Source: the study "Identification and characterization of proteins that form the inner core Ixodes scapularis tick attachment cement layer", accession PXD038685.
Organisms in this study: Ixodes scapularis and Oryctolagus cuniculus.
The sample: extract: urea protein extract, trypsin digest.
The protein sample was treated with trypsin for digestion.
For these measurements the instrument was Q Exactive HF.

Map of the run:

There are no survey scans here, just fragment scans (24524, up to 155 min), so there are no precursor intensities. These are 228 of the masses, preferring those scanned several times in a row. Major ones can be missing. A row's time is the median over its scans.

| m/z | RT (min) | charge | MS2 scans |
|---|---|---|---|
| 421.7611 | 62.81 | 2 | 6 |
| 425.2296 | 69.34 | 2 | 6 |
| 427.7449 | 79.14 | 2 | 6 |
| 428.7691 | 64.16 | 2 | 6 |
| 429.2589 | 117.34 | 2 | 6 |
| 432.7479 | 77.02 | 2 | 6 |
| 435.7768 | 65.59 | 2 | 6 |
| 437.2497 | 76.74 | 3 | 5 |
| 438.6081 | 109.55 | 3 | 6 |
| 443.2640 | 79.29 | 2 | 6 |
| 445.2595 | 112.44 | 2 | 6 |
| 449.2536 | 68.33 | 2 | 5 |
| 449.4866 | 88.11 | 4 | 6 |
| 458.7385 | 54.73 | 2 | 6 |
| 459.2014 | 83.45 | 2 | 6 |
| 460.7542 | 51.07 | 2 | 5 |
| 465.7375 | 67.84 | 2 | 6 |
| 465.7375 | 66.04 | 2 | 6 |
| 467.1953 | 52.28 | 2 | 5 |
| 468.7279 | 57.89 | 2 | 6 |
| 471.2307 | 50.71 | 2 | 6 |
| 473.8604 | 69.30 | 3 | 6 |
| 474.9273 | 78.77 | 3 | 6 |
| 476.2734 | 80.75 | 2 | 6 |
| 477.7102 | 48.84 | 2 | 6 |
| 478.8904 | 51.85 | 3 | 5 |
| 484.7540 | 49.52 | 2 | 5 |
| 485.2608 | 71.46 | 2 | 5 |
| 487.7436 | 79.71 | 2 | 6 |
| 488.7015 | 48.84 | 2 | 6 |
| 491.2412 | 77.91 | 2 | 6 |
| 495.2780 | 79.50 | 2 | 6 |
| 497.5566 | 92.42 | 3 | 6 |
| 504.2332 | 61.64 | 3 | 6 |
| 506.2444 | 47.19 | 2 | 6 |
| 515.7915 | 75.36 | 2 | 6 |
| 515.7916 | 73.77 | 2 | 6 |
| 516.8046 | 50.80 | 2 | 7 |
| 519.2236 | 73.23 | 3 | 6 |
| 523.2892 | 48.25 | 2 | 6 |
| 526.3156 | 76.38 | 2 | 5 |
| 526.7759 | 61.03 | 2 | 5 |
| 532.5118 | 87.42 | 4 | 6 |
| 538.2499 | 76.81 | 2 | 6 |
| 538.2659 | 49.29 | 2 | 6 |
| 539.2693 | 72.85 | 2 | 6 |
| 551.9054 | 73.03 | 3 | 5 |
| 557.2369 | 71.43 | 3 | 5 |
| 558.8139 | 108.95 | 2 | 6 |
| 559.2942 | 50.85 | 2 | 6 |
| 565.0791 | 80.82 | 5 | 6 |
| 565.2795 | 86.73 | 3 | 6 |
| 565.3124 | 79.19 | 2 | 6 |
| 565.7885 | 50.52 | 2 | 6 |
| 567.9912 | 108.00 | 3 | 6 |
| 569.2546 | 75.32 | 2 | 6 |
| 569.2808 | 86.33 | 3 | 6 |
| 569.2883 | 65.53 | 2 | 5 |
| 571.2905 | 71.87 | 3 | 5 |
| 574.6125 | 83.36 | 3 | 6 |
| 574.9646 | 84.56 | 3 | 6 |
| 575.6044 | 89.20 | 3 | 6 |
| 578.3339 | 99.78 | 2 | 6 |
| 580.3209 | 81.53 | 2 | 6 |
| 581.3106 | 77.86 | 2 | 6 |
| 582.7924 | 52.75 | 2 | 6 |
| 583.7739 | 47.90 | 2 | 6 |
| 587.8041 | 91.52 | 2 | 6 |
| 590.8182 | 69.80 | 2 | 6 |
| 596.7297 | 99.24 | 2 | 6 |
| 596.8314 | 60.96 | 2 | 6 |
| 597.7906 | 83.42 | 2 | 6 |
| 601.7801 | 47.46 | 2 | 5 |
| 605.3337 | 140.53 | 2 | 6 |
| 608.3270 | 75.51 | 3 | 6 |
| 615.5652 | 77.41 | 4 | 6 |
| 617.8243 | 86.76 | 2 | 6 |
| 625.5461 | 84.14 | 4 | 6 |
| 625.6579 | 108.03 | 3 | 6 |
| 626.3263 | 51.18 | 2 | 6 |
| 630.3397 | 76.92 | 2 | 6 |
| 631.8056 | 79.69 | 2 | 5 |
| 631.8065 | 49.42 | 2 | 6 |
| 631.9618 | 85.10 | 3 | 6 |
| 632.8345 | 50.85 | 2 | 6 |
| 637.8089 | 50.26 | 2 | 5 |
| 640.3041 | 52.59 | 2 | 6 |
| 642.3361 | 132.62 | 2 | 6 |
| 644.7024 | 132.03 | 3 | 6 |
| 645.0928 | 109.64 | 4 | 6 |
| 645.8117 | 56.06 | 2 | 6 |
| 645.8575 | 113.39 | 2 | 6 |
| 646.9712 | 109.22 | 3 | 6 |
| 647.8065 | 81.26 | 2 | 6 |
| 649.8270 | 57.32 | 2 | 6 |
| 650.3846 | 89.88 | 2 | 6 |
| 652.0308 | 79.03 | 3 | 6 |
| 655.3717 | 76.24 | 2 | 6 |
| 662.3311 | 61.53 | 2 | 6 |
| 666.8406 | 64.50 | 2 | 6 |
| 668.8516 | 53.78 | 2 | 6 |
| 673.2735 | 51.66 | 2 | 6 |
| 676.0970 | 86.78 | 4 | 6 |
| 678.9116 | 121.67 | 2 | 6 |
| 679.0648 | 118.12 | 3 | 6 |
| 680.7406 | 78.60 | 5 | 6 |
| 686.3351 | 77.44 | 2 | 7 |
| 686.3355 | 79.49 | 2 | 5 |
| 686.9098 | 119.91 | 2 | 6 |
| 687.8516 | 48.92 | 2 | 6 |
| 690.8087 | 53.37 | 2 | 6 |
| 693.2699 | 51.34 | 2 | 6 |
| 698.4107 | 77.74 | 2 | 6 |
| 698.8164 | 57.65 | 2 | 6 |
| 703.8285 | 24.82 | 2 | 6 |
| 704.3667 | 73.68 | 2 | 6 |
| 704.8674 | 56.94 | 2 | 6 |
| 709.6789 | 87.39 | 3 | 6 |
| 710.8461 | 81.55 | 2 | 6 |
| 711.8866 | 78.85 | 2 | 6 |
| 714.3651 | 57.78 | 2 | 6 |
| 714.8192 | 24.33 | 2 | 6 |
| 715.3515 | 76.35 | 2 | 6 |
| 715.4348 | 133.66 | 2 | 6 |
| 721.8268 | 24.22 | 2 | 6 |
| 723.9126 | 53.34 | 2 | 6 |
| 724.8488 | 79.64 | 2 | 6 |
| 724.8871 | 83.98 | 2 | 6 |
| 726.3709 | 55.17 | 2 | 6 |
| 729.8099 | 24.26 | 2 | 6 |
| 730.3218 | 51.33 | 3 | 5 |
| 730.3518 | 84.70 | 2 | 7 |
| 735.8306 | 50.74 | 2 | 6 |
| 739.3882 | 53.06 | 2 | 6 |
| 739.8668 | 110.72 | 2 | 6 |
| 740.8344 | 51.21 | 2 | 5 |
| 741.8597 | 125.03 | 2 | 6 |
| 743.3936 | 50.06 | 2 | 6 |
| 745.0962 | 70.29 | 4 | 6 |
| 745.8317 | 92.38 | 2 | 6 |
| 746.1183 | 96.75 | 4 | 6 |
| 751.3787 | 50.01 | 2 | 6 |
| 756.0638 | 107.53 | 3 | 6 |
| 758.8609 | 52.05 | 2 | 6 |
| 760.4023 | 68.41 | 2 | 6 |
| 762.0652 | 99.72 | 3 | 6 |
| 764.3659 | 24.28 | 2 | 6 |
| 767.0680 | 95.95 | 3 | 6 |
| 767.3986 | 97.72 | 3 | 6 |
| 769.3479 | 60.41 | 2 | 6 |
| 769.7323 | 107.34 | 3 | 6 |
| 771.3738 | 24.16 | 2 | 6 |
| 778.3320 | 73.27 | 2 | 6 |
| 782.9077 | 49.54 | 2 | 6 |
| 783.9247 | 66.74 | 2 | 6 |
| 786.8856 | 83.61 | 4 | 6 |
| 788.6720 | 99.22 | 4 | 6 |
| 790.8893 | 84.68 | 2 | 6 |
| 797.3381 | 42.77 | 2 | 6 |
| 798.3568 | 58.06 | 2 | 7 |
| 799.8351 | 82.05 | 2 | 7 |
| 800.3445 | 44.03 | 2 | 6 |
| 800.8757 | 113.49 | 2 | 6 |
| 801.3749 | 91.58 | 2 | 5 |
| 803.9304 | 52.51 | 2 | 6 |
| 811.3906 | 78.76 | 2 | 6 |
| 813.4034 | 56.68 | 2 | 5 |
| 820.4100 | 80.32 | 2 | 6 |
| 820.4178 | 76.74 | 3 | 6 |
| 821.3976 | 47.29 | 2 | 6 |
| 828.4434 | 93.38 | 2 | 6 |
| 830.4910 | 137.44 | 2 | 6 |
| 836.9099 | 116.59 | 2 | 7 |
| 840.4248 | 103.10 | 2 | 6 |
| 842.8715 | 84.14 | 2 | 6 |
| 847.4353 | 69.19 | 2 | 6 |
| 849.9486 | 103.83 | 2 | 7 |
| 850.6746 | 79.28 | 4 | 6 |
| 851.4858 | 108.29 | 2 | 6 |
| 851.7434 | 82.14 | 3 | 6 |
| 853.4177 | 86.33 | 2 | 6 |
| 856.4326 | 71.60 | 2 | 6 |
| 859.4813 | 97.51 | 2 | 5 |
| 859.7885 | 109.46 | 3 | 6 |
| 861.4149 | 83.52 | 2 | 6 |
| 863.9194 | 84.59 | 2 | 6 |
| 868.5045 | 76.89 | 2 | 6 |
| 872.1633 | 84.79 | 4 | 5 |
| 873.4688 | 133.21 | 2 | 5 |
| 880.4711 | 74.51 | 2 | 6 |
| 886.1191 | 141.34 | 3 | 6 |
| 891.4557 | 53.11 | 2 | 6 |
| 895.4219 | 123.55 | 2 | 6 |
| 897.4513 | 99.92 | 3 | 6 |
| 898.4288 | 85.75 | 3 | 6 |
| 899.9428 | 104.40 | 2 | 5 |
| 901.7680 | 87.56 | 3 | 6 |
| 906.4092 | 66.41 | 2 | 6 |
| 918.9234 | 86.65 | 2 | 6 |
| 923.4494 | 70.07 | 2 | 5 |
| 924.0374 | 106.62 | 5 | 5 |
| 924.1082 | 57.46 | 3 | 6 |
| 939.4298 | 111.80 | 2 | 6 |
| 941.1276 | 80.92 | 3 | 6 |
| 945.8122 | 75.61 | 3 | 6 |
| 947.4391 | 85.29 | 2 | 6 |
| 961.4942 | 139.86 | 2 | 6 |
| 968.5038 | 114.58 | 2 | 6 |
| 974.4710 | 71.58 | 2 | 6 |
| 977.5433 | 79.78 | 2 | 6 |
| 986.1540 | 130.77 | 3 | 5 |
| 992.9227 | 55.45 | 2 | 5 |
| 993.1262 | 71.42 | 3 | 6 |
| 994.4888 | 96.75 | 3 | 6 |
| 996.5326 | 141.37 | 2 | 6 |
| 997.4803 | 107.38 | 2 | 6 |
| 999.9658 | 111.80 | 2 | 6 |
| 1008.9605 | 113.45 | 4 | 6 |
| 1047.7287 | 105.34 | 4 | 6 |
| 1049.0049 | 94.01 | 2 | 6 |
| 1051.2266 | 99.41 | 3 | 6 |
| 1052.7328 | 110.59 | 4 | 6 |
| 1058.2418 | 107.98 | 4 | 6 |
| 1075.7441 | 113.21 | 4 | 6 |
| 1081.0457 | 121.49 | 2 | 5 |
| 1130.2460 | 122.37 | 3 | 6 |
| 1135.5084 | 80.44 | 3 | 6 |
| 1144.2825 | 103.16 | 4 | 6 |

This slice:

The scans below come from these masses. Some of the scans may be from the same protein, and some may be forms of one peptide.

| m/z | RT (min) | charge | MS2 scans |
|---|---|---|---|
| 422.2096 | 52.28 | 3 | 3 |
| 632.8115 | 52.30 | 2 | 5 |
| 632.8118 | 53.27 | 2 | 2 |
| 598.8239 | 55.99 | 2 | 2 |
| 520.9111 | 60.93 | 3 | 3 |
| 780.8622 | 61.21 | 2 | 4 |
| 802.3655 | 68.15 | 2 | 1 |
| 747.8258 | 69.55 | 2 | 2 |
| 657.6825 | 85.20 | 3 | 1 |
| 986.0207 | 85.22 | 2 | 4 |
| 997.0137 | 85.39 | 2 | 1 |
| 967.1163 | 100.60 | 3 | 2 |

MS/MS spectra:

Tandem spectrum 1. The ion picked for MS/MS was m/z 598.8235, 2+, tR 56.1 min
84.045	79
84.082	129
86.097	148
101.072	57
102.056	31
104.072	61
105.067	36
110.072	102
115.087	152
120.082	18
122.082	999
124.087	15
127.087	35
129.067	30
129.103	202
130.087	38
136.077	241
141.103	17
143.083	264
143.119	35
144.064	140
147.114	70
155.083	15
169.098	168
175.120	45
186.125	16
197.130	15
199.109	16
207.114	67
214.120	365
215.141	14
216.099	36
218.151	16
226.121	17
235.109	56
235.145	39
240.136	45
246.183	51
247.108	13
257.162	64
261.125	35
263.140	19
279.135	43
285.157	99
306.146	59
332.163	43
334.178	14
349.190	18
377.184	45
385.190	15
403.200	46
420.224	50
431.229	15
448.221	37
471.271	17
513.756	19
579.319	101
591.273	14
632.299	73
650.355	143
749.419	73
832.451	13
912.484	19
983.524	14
Best match: AAAAYVAPTYAK
Probability correct: 0.99
Other contenders: -
Annotation:
imm. K-NH3: 84.082
a2+: 115.087
y1-H2O+: 129.103
y1-NH3+: 130.087
imm. Y: 136.077
b2+: 143.083
y1+: 147.114
a3+: 186.125
b3+: 214.120
y2+: 218.151
a4+: 257.162
b4+: 285.157
int AAY: 306.146
int AYV: 334.178
int AAAY: 377.184
a5+: 420.224
int YVAP: 431.229
b5+: 448.221
y5+: 579.319
y6+: 650.355
y7+: 749.419
y8+: 912.484
y9+: 983.524

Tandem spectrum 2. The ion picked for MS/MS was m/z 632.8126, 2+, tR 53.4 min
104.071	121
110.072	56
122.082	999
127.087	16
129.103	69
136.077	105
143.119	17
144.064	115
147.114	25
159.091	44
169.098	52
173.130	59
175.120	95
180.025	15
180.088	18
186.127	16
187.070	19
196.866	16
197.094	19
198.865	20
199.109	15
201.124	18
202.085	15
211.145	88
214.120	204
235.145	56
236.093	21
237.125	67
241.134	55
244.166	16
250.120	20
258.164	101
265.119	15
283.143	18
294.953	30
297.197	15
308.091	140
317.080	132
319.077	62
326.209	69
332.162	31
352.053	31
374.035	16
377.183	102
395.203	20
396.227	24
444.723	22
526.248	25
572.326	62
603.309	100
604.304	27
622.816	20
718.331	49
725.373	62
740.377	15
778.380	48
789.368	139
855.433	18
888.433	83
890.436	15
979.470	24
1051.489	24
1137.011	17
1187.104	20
Best match: VNYVADAHGYR
Probability correct: 0.99
Other contenders: -
Annotation:
imm. H: 110.072
imm. Y: 136.077
y1+: 175.120
a2+: 186.127
b2-NH3+: 197.094
b2+: 214.120
b3+: 377.183
y3+: 395.203
y8++: 444.723
y9++: 526.248
y5+: 603.309
y6+: 718.331
y7+: 789.368
y8+: 888.433
y9+: 1051.489

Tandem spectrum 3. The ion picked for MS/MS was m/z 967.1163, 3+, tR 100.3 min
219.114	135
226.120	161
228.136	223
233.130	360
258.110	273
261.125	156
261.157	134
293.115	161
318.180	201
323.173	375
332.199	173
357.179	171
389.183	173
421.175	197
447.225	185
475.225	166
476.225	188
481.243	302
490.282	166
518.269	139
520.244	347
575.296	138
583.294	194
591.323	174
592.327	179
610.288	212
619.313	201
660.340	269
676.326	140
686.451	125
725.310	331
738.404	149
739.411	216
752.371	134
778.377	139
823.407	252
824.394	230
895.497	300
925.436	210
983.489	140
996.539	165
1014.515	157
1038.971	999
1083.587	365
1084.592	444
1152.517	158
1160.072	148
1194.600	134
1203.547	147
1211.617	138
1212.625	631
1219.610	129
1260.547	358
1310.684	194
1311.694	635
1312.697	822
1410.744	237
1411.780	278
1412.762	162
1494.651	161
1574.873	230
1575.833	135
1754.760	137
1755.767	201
Best match: AFLADAAYPPQPYSFGYDTVDEYGNK
Probability correct: 0.99
Other contenders: -
Annotation:
b2+: 219.114
int ADA: 258.110
y2+: 261.157
y3+: 318.180
int PPQ: 323.173
b3+: 332.199
int QPY: 389.183
int DAAY: 421.175
int FLAD: 447.225
y4+: 481.243
b5+: 518.269
int PPQPY: 583.294
y5+: 610.288
b7+: 660.340
y6+: 725.310
b8+: 823.407
y8+: 925.436
y18++: 1038.971
y11+: 1260.547
y13+: 1494.651
y15+: 1754.760
y15+ 13C: 1755.767

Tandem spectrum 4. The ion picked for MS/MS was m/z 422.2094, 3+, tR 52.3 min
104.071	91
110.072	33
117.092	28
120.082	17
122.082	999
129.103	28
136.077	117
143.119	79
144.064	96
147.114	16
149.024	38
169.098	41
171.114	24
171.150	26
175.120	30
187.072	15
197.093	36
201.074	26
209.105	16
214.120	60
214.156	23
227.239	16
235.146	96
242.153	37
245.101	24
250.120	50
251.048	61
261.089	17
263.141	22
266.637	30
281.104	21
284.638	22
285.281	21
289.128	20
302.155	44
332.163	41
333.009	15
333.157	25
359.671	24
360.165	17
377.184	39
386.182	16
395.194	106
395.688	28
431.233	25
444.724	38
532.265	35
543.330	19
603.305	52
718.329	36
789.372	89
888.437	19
The same neutral mass as scan 2, at another charge. Shared peaks include scan 2's b2+, b3+, y1+, y5+, y6+, y7+, y8+ and y8++.
Best match: VNYVADAHGYR
Probability correct: 0.99
Other contenders: -
Annotation:
imm. H: 110.072
imm. Y: 136.077
y1+: 175.120
b2-NH3+: 197.093
b2+: 214.120
y4++: 266.637
y5++: 302.155
y6++: 359.671
b3+: 377.184
y7-H2O++: 386.182
y7++: 395.194
y8++: 444.724
y4+: 532.265
y5+: 603.305
y6+: 718.329
y7+: 789.372
y8+: 888.437

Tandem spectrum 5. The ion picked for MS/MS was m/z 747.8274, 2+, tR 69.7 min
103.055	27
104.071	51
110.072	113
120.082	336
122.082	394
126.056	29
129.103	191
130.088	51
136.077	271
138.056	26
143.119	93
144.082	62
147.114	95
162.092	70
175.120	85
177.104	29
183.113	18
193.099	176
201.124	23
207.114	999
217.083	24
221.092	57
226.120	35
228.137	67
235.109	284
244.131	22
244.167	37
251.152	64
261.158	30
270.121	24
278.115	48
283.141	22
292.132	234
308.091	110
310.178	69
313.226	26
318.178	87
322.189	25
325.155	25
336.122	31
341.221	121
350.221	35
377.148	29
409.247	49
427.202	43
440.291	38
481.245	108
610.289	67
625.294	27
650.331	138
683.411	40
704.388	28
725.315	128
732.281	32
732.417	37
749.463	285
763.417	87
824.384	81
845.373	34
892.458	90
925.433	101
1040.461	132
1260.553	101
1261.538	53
Compared with scan 3, this peptide measures about 1404.69 Da lighter. Recurring here: scan 3's y2+, y3+, y4+, y5+, y6+, y8+ and y11+.
Best match: SFGYDTVDEYGNK
Probability correct: 0.99
Other contenders: -
Annotation:
imm. F: 120.082
y1-H2O+: 129.103
y1-NH3+: 130.088
imm. Y: 136.077
y1+: 147.114
int TV-H2O: 183.113
int GY-CO: 193.099
int TV: 201.124
a2+: 207.114
int DT: 217.083
int GY: 221.092
b2+: 235.109
y2-NH3+: 244.131
y2+: 261.158
b3+: 292.132
y3+: 318.178
int GYD: 336.122
y4+: 481.245
y5+: 610.289
y6+: 725.315
y7+: 824.384
y8+: 925.433
y9+: 1040.461
y11+: 1260.553

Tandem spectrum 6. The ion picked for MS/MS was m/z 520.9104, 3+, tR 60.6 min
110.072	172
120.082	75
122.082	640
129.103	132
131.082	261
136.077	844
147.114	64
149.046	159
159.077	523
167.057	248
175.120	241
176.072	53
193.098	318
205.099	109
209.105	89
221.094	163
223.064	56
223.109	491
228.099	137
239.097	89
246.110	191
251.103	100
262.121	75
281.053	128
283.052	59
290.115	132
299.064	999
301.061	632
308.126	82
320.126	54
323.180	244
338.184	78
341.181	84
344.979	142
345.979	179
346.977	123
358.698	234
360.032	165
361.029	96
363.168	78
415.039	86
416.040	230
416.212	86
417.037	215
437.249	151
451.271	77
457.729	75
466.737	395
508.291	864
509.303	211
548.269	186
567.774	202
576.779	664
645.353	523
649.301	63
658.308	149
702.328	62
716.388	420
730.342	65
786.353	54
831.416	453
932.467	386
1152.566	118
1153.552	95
Best match: TGSYGYTDAHGLYR
Probability correct: 0.99
Other contenders: -
Annotation:
imm. H: 110.072
a2+: 131.082
imm. Y: 136.077
b2+: 159.077
y1+: 175.120
int YG-CO: 193.098
int AH: 209.105
int YG: 221.094
int SY-CO: 223.109
b3-H2O+: 228.099
b3+: 246.110
int SY: 251.103
int GSY-H2O: 290.115
int GSY: 308.126
y5++: 323.180
y2+: 338.184
y6++: 358.698
y7++: 416.212
y3+: 451.271
y8-H2O++: 457.729
y8++: 466.737
y4+: 508.291
y9++: 548.269
y10-H2O++: 567.774
y10++: 576.779
y5+: 645.353
y11-H2O++: 649.301
y11++: 658.308
y6+: 716.388
y13++: 730.342
y7+: 831.416
y8+: 932.467

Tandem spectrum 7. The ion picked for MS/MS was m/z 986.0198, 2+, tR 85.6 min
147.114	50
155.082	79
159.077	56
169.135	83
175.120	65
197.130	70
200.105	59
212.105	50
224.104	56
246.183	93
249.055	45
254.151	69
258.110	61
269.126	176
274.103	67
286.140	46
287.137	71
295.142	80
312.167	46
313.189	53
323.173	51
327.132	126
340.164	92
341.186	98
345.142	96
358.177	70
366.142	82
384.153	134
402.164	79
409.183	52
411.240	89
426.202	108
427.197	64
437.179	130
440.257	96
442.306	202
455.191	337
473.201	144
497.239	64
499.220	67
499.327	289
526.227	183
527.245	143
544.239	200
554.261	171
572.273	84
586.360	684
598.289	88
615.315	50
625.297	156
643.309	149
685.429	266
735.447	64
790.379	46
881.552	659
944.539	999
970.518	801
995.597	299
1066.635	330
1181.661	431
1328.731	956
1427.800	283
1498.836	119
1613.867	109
Best match: AGASADAVFDANPVVSGPVVK
Probability correct: 0.99
Other contenders: -
Annotation:
y1+: 147.114
int GP: 155.082
int AS: 159.077
int PV-CO: 169.135
int PV: 197.130
b3+: 200.105
int NP: 212.105
y2+: 246.183
int GPV: 254.151
int ADA: 258.110
b4-H2O+: 269.126
int SAD: 274.103
int DAV: 286.140
b4+: 287.137
b5-H2O+: 340.164
int VSGP: 341.186
int ASAD: 345.142
b5+: 358.177
int PVVSG: 440.257
y4+: 442.306
b6-H2O+: 455.191
b6+: 473.201
y5+: 499.327
b7-H2O+: 526.227
b7+: 544.239
y6+: 586.360
a8+: 615.315
b8-H2O+: 625.297
b8+: 643.309
y7+: 685.429
b9+: 790.379
y9+: 881.552
y10+: 995.597
y11+: 1066.635
y12+: 1181.661
y13+: 1328.731
y14+: 1427.800
y15+: 1498.836
y16+: 1613.867

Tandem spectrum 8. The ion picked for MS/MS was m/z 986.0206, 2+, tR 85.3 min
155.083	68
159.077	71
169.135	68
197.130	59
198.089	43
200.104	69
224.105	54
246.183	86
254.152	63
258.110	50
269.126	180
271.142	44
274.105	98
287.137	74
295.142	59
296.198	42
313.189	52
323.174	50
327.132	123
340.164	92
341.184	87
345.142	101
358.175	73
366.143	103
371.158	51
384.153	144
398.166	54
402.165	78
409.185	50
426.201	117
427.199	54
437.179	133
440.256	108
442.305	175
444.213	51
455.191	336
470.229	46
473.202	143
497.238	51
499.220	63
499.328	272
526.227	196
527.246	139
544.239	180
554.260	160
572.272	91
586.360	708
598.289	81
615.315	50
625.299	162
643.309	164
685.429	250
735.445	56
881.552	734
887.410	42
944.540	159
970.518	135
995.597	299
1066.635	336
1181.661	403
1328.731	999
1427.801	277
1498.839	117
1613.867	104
Same precursor as scan 7 and at about the same time. Recurring here: scan 7's y9+, y10+, y11+, y12+, y13+, y14+, y15+ and y16+.
Best match: AGASADAVFDANPVVSGPVVK
Probability correct: 0.99
Other contenders: -
Annotation:
int GP: 155.083
int AS: 159.077
int PV-CO: 169.135
int PV: 197.130
b3+: 200.104
y2+: 246.183
int GPV: 254.152
int ADA: 258.110
b4-H2O+: 269.126
int SAD: 274.105
b4+: 287.137
int PVV: 296.198
b5-H2O+: 340.164
int VSGP: 341.184
int ASAD: 345.142
b5+: 358.175
int PVVSG: 440.256
y4+: 442.305
b6-H2O+: 455.191
b6+: 473.202
y5+: 499.328
b7-H2O+: 526.227
b7+: 544.239
y6+: 586.360
a8+: 615.315
b8-H2O+: 625.299
b8+: 643.309
y7+: 685.429
y9+: 881.552
y10+: 995.597
y11+: 1066.635
y12+: 1181.661
y13+: 1328.731
y14+: 1427.801
y15+: 1498.839
y16+: 1613.867

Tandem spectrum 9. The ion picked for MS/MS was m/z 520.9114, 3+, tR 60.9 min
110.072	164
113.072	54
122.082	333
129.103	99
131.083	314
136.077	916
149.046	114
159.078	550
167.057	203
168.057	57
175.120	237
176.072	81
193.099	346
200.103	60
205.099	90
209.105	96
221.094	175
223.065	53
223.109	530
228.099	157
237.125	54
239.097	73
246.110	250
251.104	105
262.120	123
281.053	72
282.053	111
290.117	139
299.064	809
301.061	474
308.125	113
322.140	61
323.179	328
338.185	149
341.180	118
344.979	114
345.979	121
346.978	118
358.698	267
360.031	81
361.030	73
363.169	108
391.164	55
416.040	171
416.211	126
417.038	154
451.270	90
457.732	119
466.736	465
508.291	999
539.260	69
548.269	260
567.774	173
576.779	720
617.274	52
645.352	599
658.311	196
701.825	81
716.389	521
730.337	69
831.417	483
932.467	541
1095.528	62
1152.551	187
The same precursor as scan 6 and at about the same time. Shared peaks include that scan's y7+, y7++, y8+, y8++, y9++, y10++, y11++ and y13++.
Best match: TGSYGYTDAHGLYR
Probability correct: 0.99
Other contenders: -
Annotation:
imm. H: 110.072
a2+: 131.083
imm. Y: 136.077
b2+: 159.078
y1+: 175.120
int YG-CO: 193.099
int AH: 209.105
int YG: 221.094
int SY-CO: 223.109
b3-H2O+: 228.099
b3+: 246.110
int SY: 251.104
int GSY-H2O: 290.117
int GSY: 308.125
int GYT: 322.140
y5++: 323.179
y2+: 338.185
y6++: 358.698
b4-H2O+: 391.164
y7++: 416.211
y3+: 451.270
y8-H2O++: 457.732
y8++: 466.736
y4+: 508.291
y9-H2O++: 539.260
y9++: 548.269
y10-H2O++: 567.774
y10++: 576.779
y5+: 645.352
y11++: 658.311
y12++: 701.825
y6+: 716.389
y13++: 730.337
y7+: 831.417
y8+: 932.467
y9+: 1095.528
y10+: 1152.551

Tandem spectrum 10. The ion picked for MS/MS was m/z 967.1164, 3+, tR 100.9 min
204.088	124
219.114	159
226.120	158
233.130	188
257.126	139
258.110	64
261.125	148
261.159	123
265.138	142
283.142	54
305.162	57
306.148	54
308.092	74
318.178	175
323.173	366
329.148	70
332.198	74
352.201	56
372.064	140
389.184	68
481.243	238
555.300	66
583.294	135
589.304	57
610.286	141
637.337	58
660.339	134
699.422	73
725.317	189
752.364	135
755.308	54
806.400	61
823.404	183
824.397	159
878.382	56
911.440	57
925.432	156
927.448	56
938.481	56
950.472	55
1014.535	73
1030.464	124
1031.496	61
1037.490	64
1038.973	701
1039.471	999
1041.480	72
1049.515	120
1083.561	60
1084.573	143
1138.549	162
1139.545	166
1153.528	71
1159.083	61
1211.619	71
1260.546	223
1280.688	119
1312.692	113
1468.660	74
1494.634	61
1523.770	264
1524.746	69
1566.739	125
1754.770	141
The same precursor as scan 3. The peaks in common include that scan's y4+, y5+, y6+, y8+, y11+, y13+, y15+ and y18++.
Best match: AFLADAAYPPQPYSFGYDTVDEYGNK
Probability correct: 0.99
Other contenders: -
Annotation:
b2+: 219.114
int ADA: 258.110
y2+: 261.159
int AAY: 306.148
y3+: 318.178
int PPQ: 323.173
int ADAA: 329.148
b3+: 332.198
int QPY: 389.184
y4+: 481.243
int PPQPY: 583.294
b6+: 589.304
y5+: 610.286
b7+: 660.339
y6+: 725.317
b8+: 823.404
y8+: 925.432
y18-NH3++: 1030.464
y18++: 1038.973
y18++ 13C: 1039.471
y11+: 1260.546
y13+: 1494.634
y15+: 1754.770

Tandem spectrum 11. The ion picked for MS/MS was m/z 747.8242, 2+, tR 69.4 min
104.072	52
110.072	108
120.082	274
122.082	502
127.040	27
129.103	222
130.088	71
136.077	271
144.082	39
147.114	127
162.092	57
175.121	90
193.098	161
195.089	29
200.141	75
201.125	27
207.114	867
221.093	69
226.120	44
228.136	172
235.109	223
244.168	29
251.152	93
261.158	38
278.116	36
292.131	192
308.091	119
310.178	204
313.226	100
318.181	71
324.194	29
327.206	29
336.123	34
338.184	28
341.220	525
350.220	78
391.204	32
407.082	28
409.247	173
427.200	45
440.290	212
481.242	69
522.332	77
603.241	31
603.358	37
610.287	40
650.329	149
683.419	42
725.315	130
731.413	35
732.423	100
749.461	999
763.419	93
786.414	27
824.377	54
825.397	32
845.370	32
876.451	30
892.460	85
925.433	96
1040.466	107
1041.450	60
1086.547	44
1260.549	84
Same precursor as scan 5 and at about the same time. Shared peaks include scan 5's y3+, y4+, y5+, y6+, y7+, y8+, y9+ and y11+.
Best match: SFGYDTVDEYGNK
Probability correct: 0.90
Other contenders: -
Annotation:
imm. F: 120.082
y1-H2O+: 129.103
y1-NH3+: 130.088
imm. Y: 136.077
y1+: 147.114
a2+: 207.114
b2+: 235.109
y2+: 261.158
b3+: 292.131
y3+: 318.181
int GYD: 336.123
y4+: 481.242
y5+: 610.287
y6+: 725.315
y7+: 824.377
y8+: 925.433
y9+: 1040.466
y11+: 1260.549

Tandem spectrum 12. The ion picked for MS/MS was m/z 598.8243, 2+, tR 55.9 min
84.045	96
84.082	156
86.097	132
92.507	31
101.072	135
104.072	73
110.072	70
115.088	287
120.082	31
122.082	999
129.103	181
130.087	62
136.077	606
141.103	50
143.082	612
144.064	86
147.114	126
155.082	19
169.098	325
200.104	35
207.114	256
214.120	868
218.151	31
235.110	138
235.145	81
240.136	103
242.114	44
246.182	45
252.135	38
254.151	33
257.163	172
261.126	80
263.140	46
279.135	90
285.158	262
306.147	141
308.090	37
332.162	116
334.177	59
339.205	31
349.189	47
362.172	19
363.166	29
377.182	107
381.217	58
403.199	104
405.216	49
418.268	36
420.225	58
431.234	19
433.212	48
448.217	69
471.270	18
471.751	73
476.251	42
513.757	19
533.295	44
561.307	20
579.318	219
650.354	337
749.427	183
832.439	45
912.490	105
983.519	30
Same precursor as scan 1 and at about the same time. Shared peaks include that scan's b5+, y1+, y2+, y5+, y6+, y7+, y8+ and y9+.
Best match: AAAAYVAPTYAK
Probability correct: 0.99
Other contenders: -
Annotation:
imm. K-NH3: 84.082
a2+: 115.088
y1-H2O+: 129.103
y1-NH3+: 130.087
imm. Y: 136.077
int AP-CO: 141.103
b2+: 143.082
y1+: 147.114
int AP: 169.098
int AY-CO: 207.114
b3+: 214.120
y2+: 218.151
int AY: 235.110
int YV-CO: 235.145
a4+: 257.163
int YV: 263.140
b4+: 285.158
int AAY: 306.147
int AYV: 334.177
int PTY: 362.172
int AAAY: 377.182
y3+: 381.217
int AAYV: 405.216
a5+: 420.225
int YVAP: 431.234
int APTY: 433.212
b5+: 448.217
y5-H2O+: 561.307
y5+: 579.318
y6+: 650.354
y7+: 749.427
y8+: 912.490
y9+: 983.519

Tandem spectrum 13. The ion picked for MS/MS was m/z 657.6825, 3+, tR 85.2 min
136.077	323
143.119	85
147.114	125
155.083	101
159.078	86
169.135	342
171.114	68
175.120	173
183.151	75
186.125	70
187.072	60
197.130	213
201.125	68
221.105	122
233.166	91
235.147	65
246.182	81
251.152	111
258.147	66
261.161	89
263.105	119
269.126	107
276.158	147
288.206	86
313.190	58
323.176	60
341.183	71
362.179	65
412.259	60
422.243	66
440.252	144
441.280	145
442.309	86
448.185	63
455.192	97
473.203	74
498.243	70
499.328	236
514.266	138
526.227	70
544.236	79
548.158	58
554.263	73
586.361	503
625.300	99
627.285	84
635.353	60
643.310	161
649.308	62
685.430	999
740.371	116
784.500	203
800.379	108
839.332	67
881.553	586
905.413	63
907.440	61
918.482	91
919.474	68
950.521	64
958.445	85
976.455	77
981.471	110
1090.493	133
Same neutral mass as scan 7, at another charge and at about the same time. Recurring here: scan 7's b8+, y1+, y2+, y4+, y5+, y6+, y7+ and y9+.
Best match: AGASADAVFDANPVVSGPVVK
Probability correct: 0.99
Other contenders: -
Annotation:
int AV-CO: 143.119
y1+: 147.114
int GP: 155.083
int AS: 159.078
int PV-CO: 169.135
int AV: 171.114
int AD: 187.072
int PV: 197.130
y2+: 246.182
int FD: 263.105
b4-H2O+: 269.126
int VSGP: 341.183
int PVVSG: 440.252
y9++: 441.280
y4+: 442.309
int FDAN: 448.185
b6-H2O+: 455.192
b6+: 473.203
y5+: 499.328
b7-H2O+: 526.227
b7+: 544.236
y6+: 586.361
b8-H2O+: 625.300
b8+: 643.310
y7+: 685.430
y8+: 784.500
y9+: 881.553
b10+: 905.413
b12+: 1090.493

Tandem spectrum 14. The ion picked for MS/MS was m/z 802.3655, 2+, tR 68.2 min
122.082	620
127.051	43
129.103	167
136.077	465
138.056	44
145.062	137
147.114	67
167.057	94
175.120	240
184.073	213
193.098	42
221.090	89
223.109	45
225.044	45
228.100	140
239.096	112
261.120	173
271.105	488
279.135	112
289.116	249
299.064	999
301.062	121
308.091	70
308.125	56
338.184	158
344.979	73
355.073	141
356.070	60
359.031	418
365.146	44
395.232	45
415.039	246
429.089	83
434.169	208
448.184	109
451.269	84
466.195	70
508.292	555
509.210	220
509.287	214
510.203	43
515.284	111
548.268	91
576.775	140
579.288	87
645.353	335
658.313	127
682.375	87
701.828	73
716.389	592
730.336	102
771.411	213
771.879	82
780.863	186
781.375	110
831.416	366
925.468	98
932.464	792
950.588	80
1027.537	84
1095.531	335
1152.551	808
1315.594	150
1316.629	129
Against scan 9, this peptide measures about 43.00 Da heavier. The peaks in common include scan 9's y8+, y9+, y9++, y10+, y10++, y11++, y12++ and y13++. Shifted by that mass: scan 9's b3+ to 289.116.
Best match: (carb)-TGSYGYTDAHGLYR
Probability correct: 0.90
Other contenders: -
Annotation:
imm. Y: 136.077
b1+: 145.062
y1+: 175.120
b2-H2O+: 184.073
a3+: 261.120
b3-H2O+: 271.105
b3+: 289.116
int GSY: 308.125
y2+: 338.184
int GSYG: 365.146
b4-H2O+: 434.169
y3+: 451.269
y4+: 508.292
y9++: 548.268
y10++: 576.775
y5+: 645.353
y11++: 658.313
y12++: 701.828
y6+: 716.389
y13++: 730.336
y7+: 831.416
y8+: 932.464
y9+: 1095.531
y10+: 1152.551

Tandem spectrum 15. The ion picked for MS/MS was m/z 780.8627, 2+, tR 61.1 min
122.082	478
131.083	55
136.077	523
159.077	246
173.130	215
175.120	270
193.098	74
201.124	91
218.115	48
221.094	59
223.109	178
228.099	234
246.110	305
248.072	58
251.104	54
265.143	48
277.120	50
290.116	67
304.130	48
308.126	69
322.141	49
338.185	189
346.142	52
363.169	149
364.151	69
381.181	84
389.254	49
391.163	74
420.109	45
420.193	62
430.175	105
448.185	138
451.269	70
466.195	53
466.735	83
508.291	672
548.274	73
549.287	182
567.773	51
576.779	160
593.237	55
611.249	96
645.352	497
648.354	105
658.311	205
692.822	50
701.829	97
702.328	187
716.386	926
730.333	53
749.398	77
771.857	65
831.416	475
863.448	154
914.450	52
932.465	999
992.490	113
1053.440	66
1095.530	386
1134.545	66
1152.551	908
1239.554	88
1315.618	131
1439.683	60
Same neutral mass as scan 6, at another charge and at about the same time. The peaks in common include that scan's y6+, y7+, y8+, y8++, y9++, y10++, y11++ and y13++.
Best match: TGSYGYTDAHGLYR
Probability correct: 0.99
Other contenders: -
Annotation:
a2+: 131.083
imm. Y: 136.077
b2+: 159.077
y1+: 175.120
int YG-CO: 193.098
a3+: 218.115
int YG: 221.094
int SY-CO: 223.109
b3-H2O+: 228.099
b3+: 246.110
int SY: 251.104
int GSY-H2O: 290.116
int GYT-H2O: 304.130
int GSY: 308.126
int GYT: 322.141
y2+: 338.185
b4-H2O+: 391.163
b5-H2O+: 448.185
y3+: 451.269
b5+: 466.195
y8++: 466.735
y4+: 508.291
y9++: 548.274
y10-H2O++: 567.773
y10++: 576.779
b6-H2O+: 611.249
y5+: 645.352
y11++: 658.311
y12-H2O++: 692.822
y12++: 701.829
y6+: 716.386
y13++: 730.333
p-H2O++: 771.857
y7+: 831.416
y8-H2O+: 914.450
y8+: 932.465
b10+: 1053.440
y9+: 1095.530
y10-H2O+: 1134.545
y10+: 1152.551
y11+: 1315.618

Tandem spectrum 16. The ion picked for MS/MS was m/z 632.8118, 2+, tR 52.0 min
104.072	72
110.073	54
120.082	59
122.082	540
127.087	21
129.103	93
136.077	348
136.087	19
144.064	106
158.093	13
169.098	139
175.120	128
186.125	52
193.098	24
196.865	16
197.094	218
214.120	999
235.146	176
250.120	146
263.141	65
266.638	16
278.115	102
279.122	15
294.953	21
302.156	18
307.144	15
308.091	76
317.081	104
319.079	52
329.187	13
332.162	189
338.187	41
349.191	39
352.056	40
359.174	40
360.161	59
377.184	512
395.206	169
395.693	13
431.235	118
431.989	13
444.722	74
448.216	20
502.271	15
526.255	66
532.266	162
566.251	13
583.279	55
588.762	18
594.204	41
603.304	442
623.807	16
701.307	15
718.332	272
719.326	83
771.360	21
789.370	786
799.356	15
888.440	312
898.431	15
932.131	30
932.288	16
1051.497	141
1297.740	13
The same precursor as scan 2. The peaks in common include scan 2's y3+, y5+, y6+, y7+, y8+, y8++, y9+ and y9++.
Best match: VNYVADAHGYR
Probability correct: 0.99
Other contenders: -
Annotation:
imm. H: 110.073
imm. Y: 136.077
y1-NH3+: 158.093
y1+: 175.120
a2+: 186.125
b2-NH3+: 197.094
b2+: 214.120
int YV-CO: 235.146
int NY-CO: 250.120
int YV: 263.141
int NY: 278.115
y5++: 302.156
y2+: 338.187
a3+: 349.191
b3-H2O+: 359.174
b3-NH3+: 360.161
b3+: 377.184
y3+: 395.206
y8++: 444.722
y9++: 526.255
y4+: 532.266
y10++: 583.279
y5+: 603.304
p-H2O++: 623.807
y6-NH3+: 701.307
y6+: 718.332
y7-H2O+: 771.360
y7+: 789.370
y8+: 888.440
y9+: 1051.497

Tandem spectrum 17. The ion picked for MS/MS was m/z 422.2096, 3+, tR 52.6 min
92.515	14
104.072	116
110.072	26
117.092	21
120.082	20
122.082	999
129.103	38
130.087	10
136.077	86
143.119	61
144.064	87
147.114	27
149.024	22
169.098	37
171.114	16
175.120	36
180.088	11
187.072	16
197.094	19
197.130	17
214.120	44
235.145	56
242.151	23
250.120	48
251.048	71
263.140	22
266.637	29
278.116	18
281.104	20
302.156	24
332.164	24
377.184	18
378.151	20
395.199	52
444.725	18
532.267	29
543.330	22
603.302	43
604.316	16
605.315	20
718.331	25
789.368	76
Same precursor as scan 4 and at about the same time. Shared peaks include scan 4's y1+, y4+, y4++, y5+, y5++, y6+, y7+ and y8++.
Best match: VNYVADAHGYR
Probability correct: 0.99
Other contenders: -
Annotation:
imm. H: 110.072
imm. Y: 136.077
y1+: 175.120
b2-NH3+: 197.094
b2+: 214.120
y4++: 266.637
y5++: 302.156
b3+: 377.184
y8++: 444.725
y4+: 532.267
y5+: 603.302
y6+: 718.331
y7+: 789.368

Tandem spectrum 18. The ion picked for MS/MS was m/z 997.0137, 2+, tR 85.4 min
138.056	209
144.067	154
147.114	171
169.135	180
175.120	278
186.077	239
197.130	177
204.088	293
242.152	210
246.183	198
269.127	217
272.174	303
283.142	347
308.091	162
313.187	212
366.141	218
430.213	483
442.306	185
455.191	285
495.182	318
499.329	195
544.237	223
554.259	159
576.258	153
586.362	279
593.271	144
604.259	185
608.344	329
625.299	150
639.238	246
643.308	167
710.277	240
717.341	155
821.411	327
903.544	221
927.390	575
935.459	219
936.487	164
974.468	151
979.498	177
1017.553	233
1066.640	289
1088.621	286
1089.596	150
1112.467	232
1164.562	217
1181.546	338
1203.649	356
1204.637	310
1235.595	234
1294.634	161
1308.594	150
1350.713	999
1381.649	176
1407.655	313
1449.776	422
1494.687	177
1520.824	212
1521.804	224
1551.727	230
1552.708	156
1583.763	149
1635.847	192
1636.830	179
Against scan 8, the neutral mass is about 21.99 Da heavier. Shared peaks include scan 8's b7+, b8+, y2+, y4+, y5+, y6+ and y11+. Moved by the same mass: that scan's y12+ to 1203.649, y13+ to 1350.713, y14+ to 1449.776, y15+ to 1520.824, y16+ to 1635.847.
Best match: AGASADAVFDANPVVSGPVVK, carrying a sodium ion in place of a proton (+21.982 Da) at an undetermined site
Probability correct: 0.90
Other contenders: -
Annotation:
y1+: 147.114
y2+: 246.183
b4-H2O+: 269.127
int ANP: 283.142
y4+: 442.306
b6-H2O+: 455.191
y5+: 499.329
b7+: 544.237
y6+: 586.362
b8-H2O+: 625.299
b8+: 643.308
b10+: 927.390
y11+: 1066.640
b12+: 1112.467
y12+: 1203.649
b14+: 1308.594
y13+: 1350.713
b15+: 1407.655
y14+: 1449.776
b16+: 1494.687
y15+: 1520.824
b17+: 1551.727
y16+: 1635.847

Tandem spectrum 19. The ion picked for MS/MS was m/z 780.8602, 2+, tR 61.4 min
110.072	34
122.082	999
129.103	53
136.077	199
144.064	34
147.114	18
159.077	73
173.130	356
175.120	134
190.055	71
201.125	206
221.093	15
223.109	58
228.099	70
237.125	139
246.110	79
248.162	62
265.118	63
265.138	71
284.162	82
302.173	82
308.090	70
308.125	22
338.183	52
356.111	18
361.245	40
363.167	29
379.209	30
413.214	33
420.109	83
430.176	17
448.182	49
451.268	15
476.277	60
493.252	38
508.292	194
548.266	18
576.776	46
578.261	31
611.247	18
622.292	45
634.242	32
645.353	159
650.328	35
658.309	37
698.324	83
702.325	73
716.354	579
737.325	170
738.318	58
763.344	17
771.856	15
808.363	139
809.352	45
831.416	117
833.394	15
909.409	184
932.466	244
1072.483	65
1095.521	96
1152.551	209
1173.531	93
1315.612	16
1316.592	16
Same neutral mass as scan 6, at another charge. Recurring here: that scan's y3+, y4+, y5+, y7+, y8+, y9++, y10++ and y11++.
Best match: TGSYGYTDAHGLYR
Probability correct: 0.99
Other contenders: -
Annotation:
imm. H: 110.072
imm. Y: 136.077
b2+: 159.077
y1+: 175.120
b3-H2O+: 228.099
b3+: 246.110
int GSY: 308.125
y2+: 338.183
int AHGL: 379.209
b5-H2O+: 448.182
y3+: 451.268
y4+: 508.292
y9++: 548.266
y10++: 576.776
b6-H2O+: 611.247
y5+: 645.353
y11++: 658.309
p-H2O++: 771.856
y7+: 831.416
y8+: 932.466
y9+: 1095.521
y10+: 1152.551
y11+: 1315.612

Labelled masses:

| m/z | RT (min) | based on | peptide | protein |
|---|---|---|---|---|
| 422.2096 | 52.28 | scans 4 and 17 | VNYVADAHGYR | Cuticle protein, putative (B7P5Q6) |
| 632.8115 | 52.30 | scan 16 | VNYVADAHGYR | Cuticle protein, putative (B7P5Q6) |
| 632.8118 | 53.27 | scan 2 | VNYVADAHGYR | Cuticle protein, putative (B7P5Q6) |
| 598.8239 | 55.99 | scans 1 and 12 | AAAAYVAPTYAK | Cuticle protein, putative (B7P5Q6) |
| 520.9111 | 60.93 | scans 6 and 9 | TGSYGYTDAHGLYR | Cuticle protein, putative (B7P5Q6) |
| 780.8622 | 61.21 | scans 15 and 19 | TGSYGYTDAHGLYR | Cuticle protein, putative (B7P5Q6) |
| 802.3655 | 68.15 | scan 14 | (carb)-TGSYGYTDAHGLYR | Cuticle protein, putative (B7P5Q6) |
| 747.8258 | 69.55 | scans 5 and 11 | SFGYDTVDEYGNK | Cuticle protein, putative (B7P5Q6) |
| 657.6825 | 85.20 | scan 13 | AGASADAVFDANPVVSGPVVK | Cuticle protein, putative (B7P5Q6) |
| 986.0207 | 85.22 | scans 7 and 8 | AGASADAVFDANPVVSGPVVK | Cuticle protein, putative (B7P5Q6) |
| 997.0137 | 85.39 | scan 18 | AGASADAVFDANPVVSGPVVK, carrying a sodium ion in place of a proton (+21.982 Da) at an undetermined site | Cuticle protein, putative (B7P5Q6) |
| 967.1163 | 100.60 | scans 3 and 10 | AFLADAAYPPQPYSFGYDTVDEYGNK | Cuticle protein, putative (B7P5Q6) |

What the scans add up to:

- Scans 1, 2, 3, 4, 5, 6, 7, 8, 9, 10, 11, 12, 13, 14, 15, 16, 17, 18 and 19: 6 peptides of Cuticle protein, putative (IscW_ISCW016311, B7P5Q6). These scans cover residues 36-61, 75-88, 90-100 and 112-144 of its 162 residues.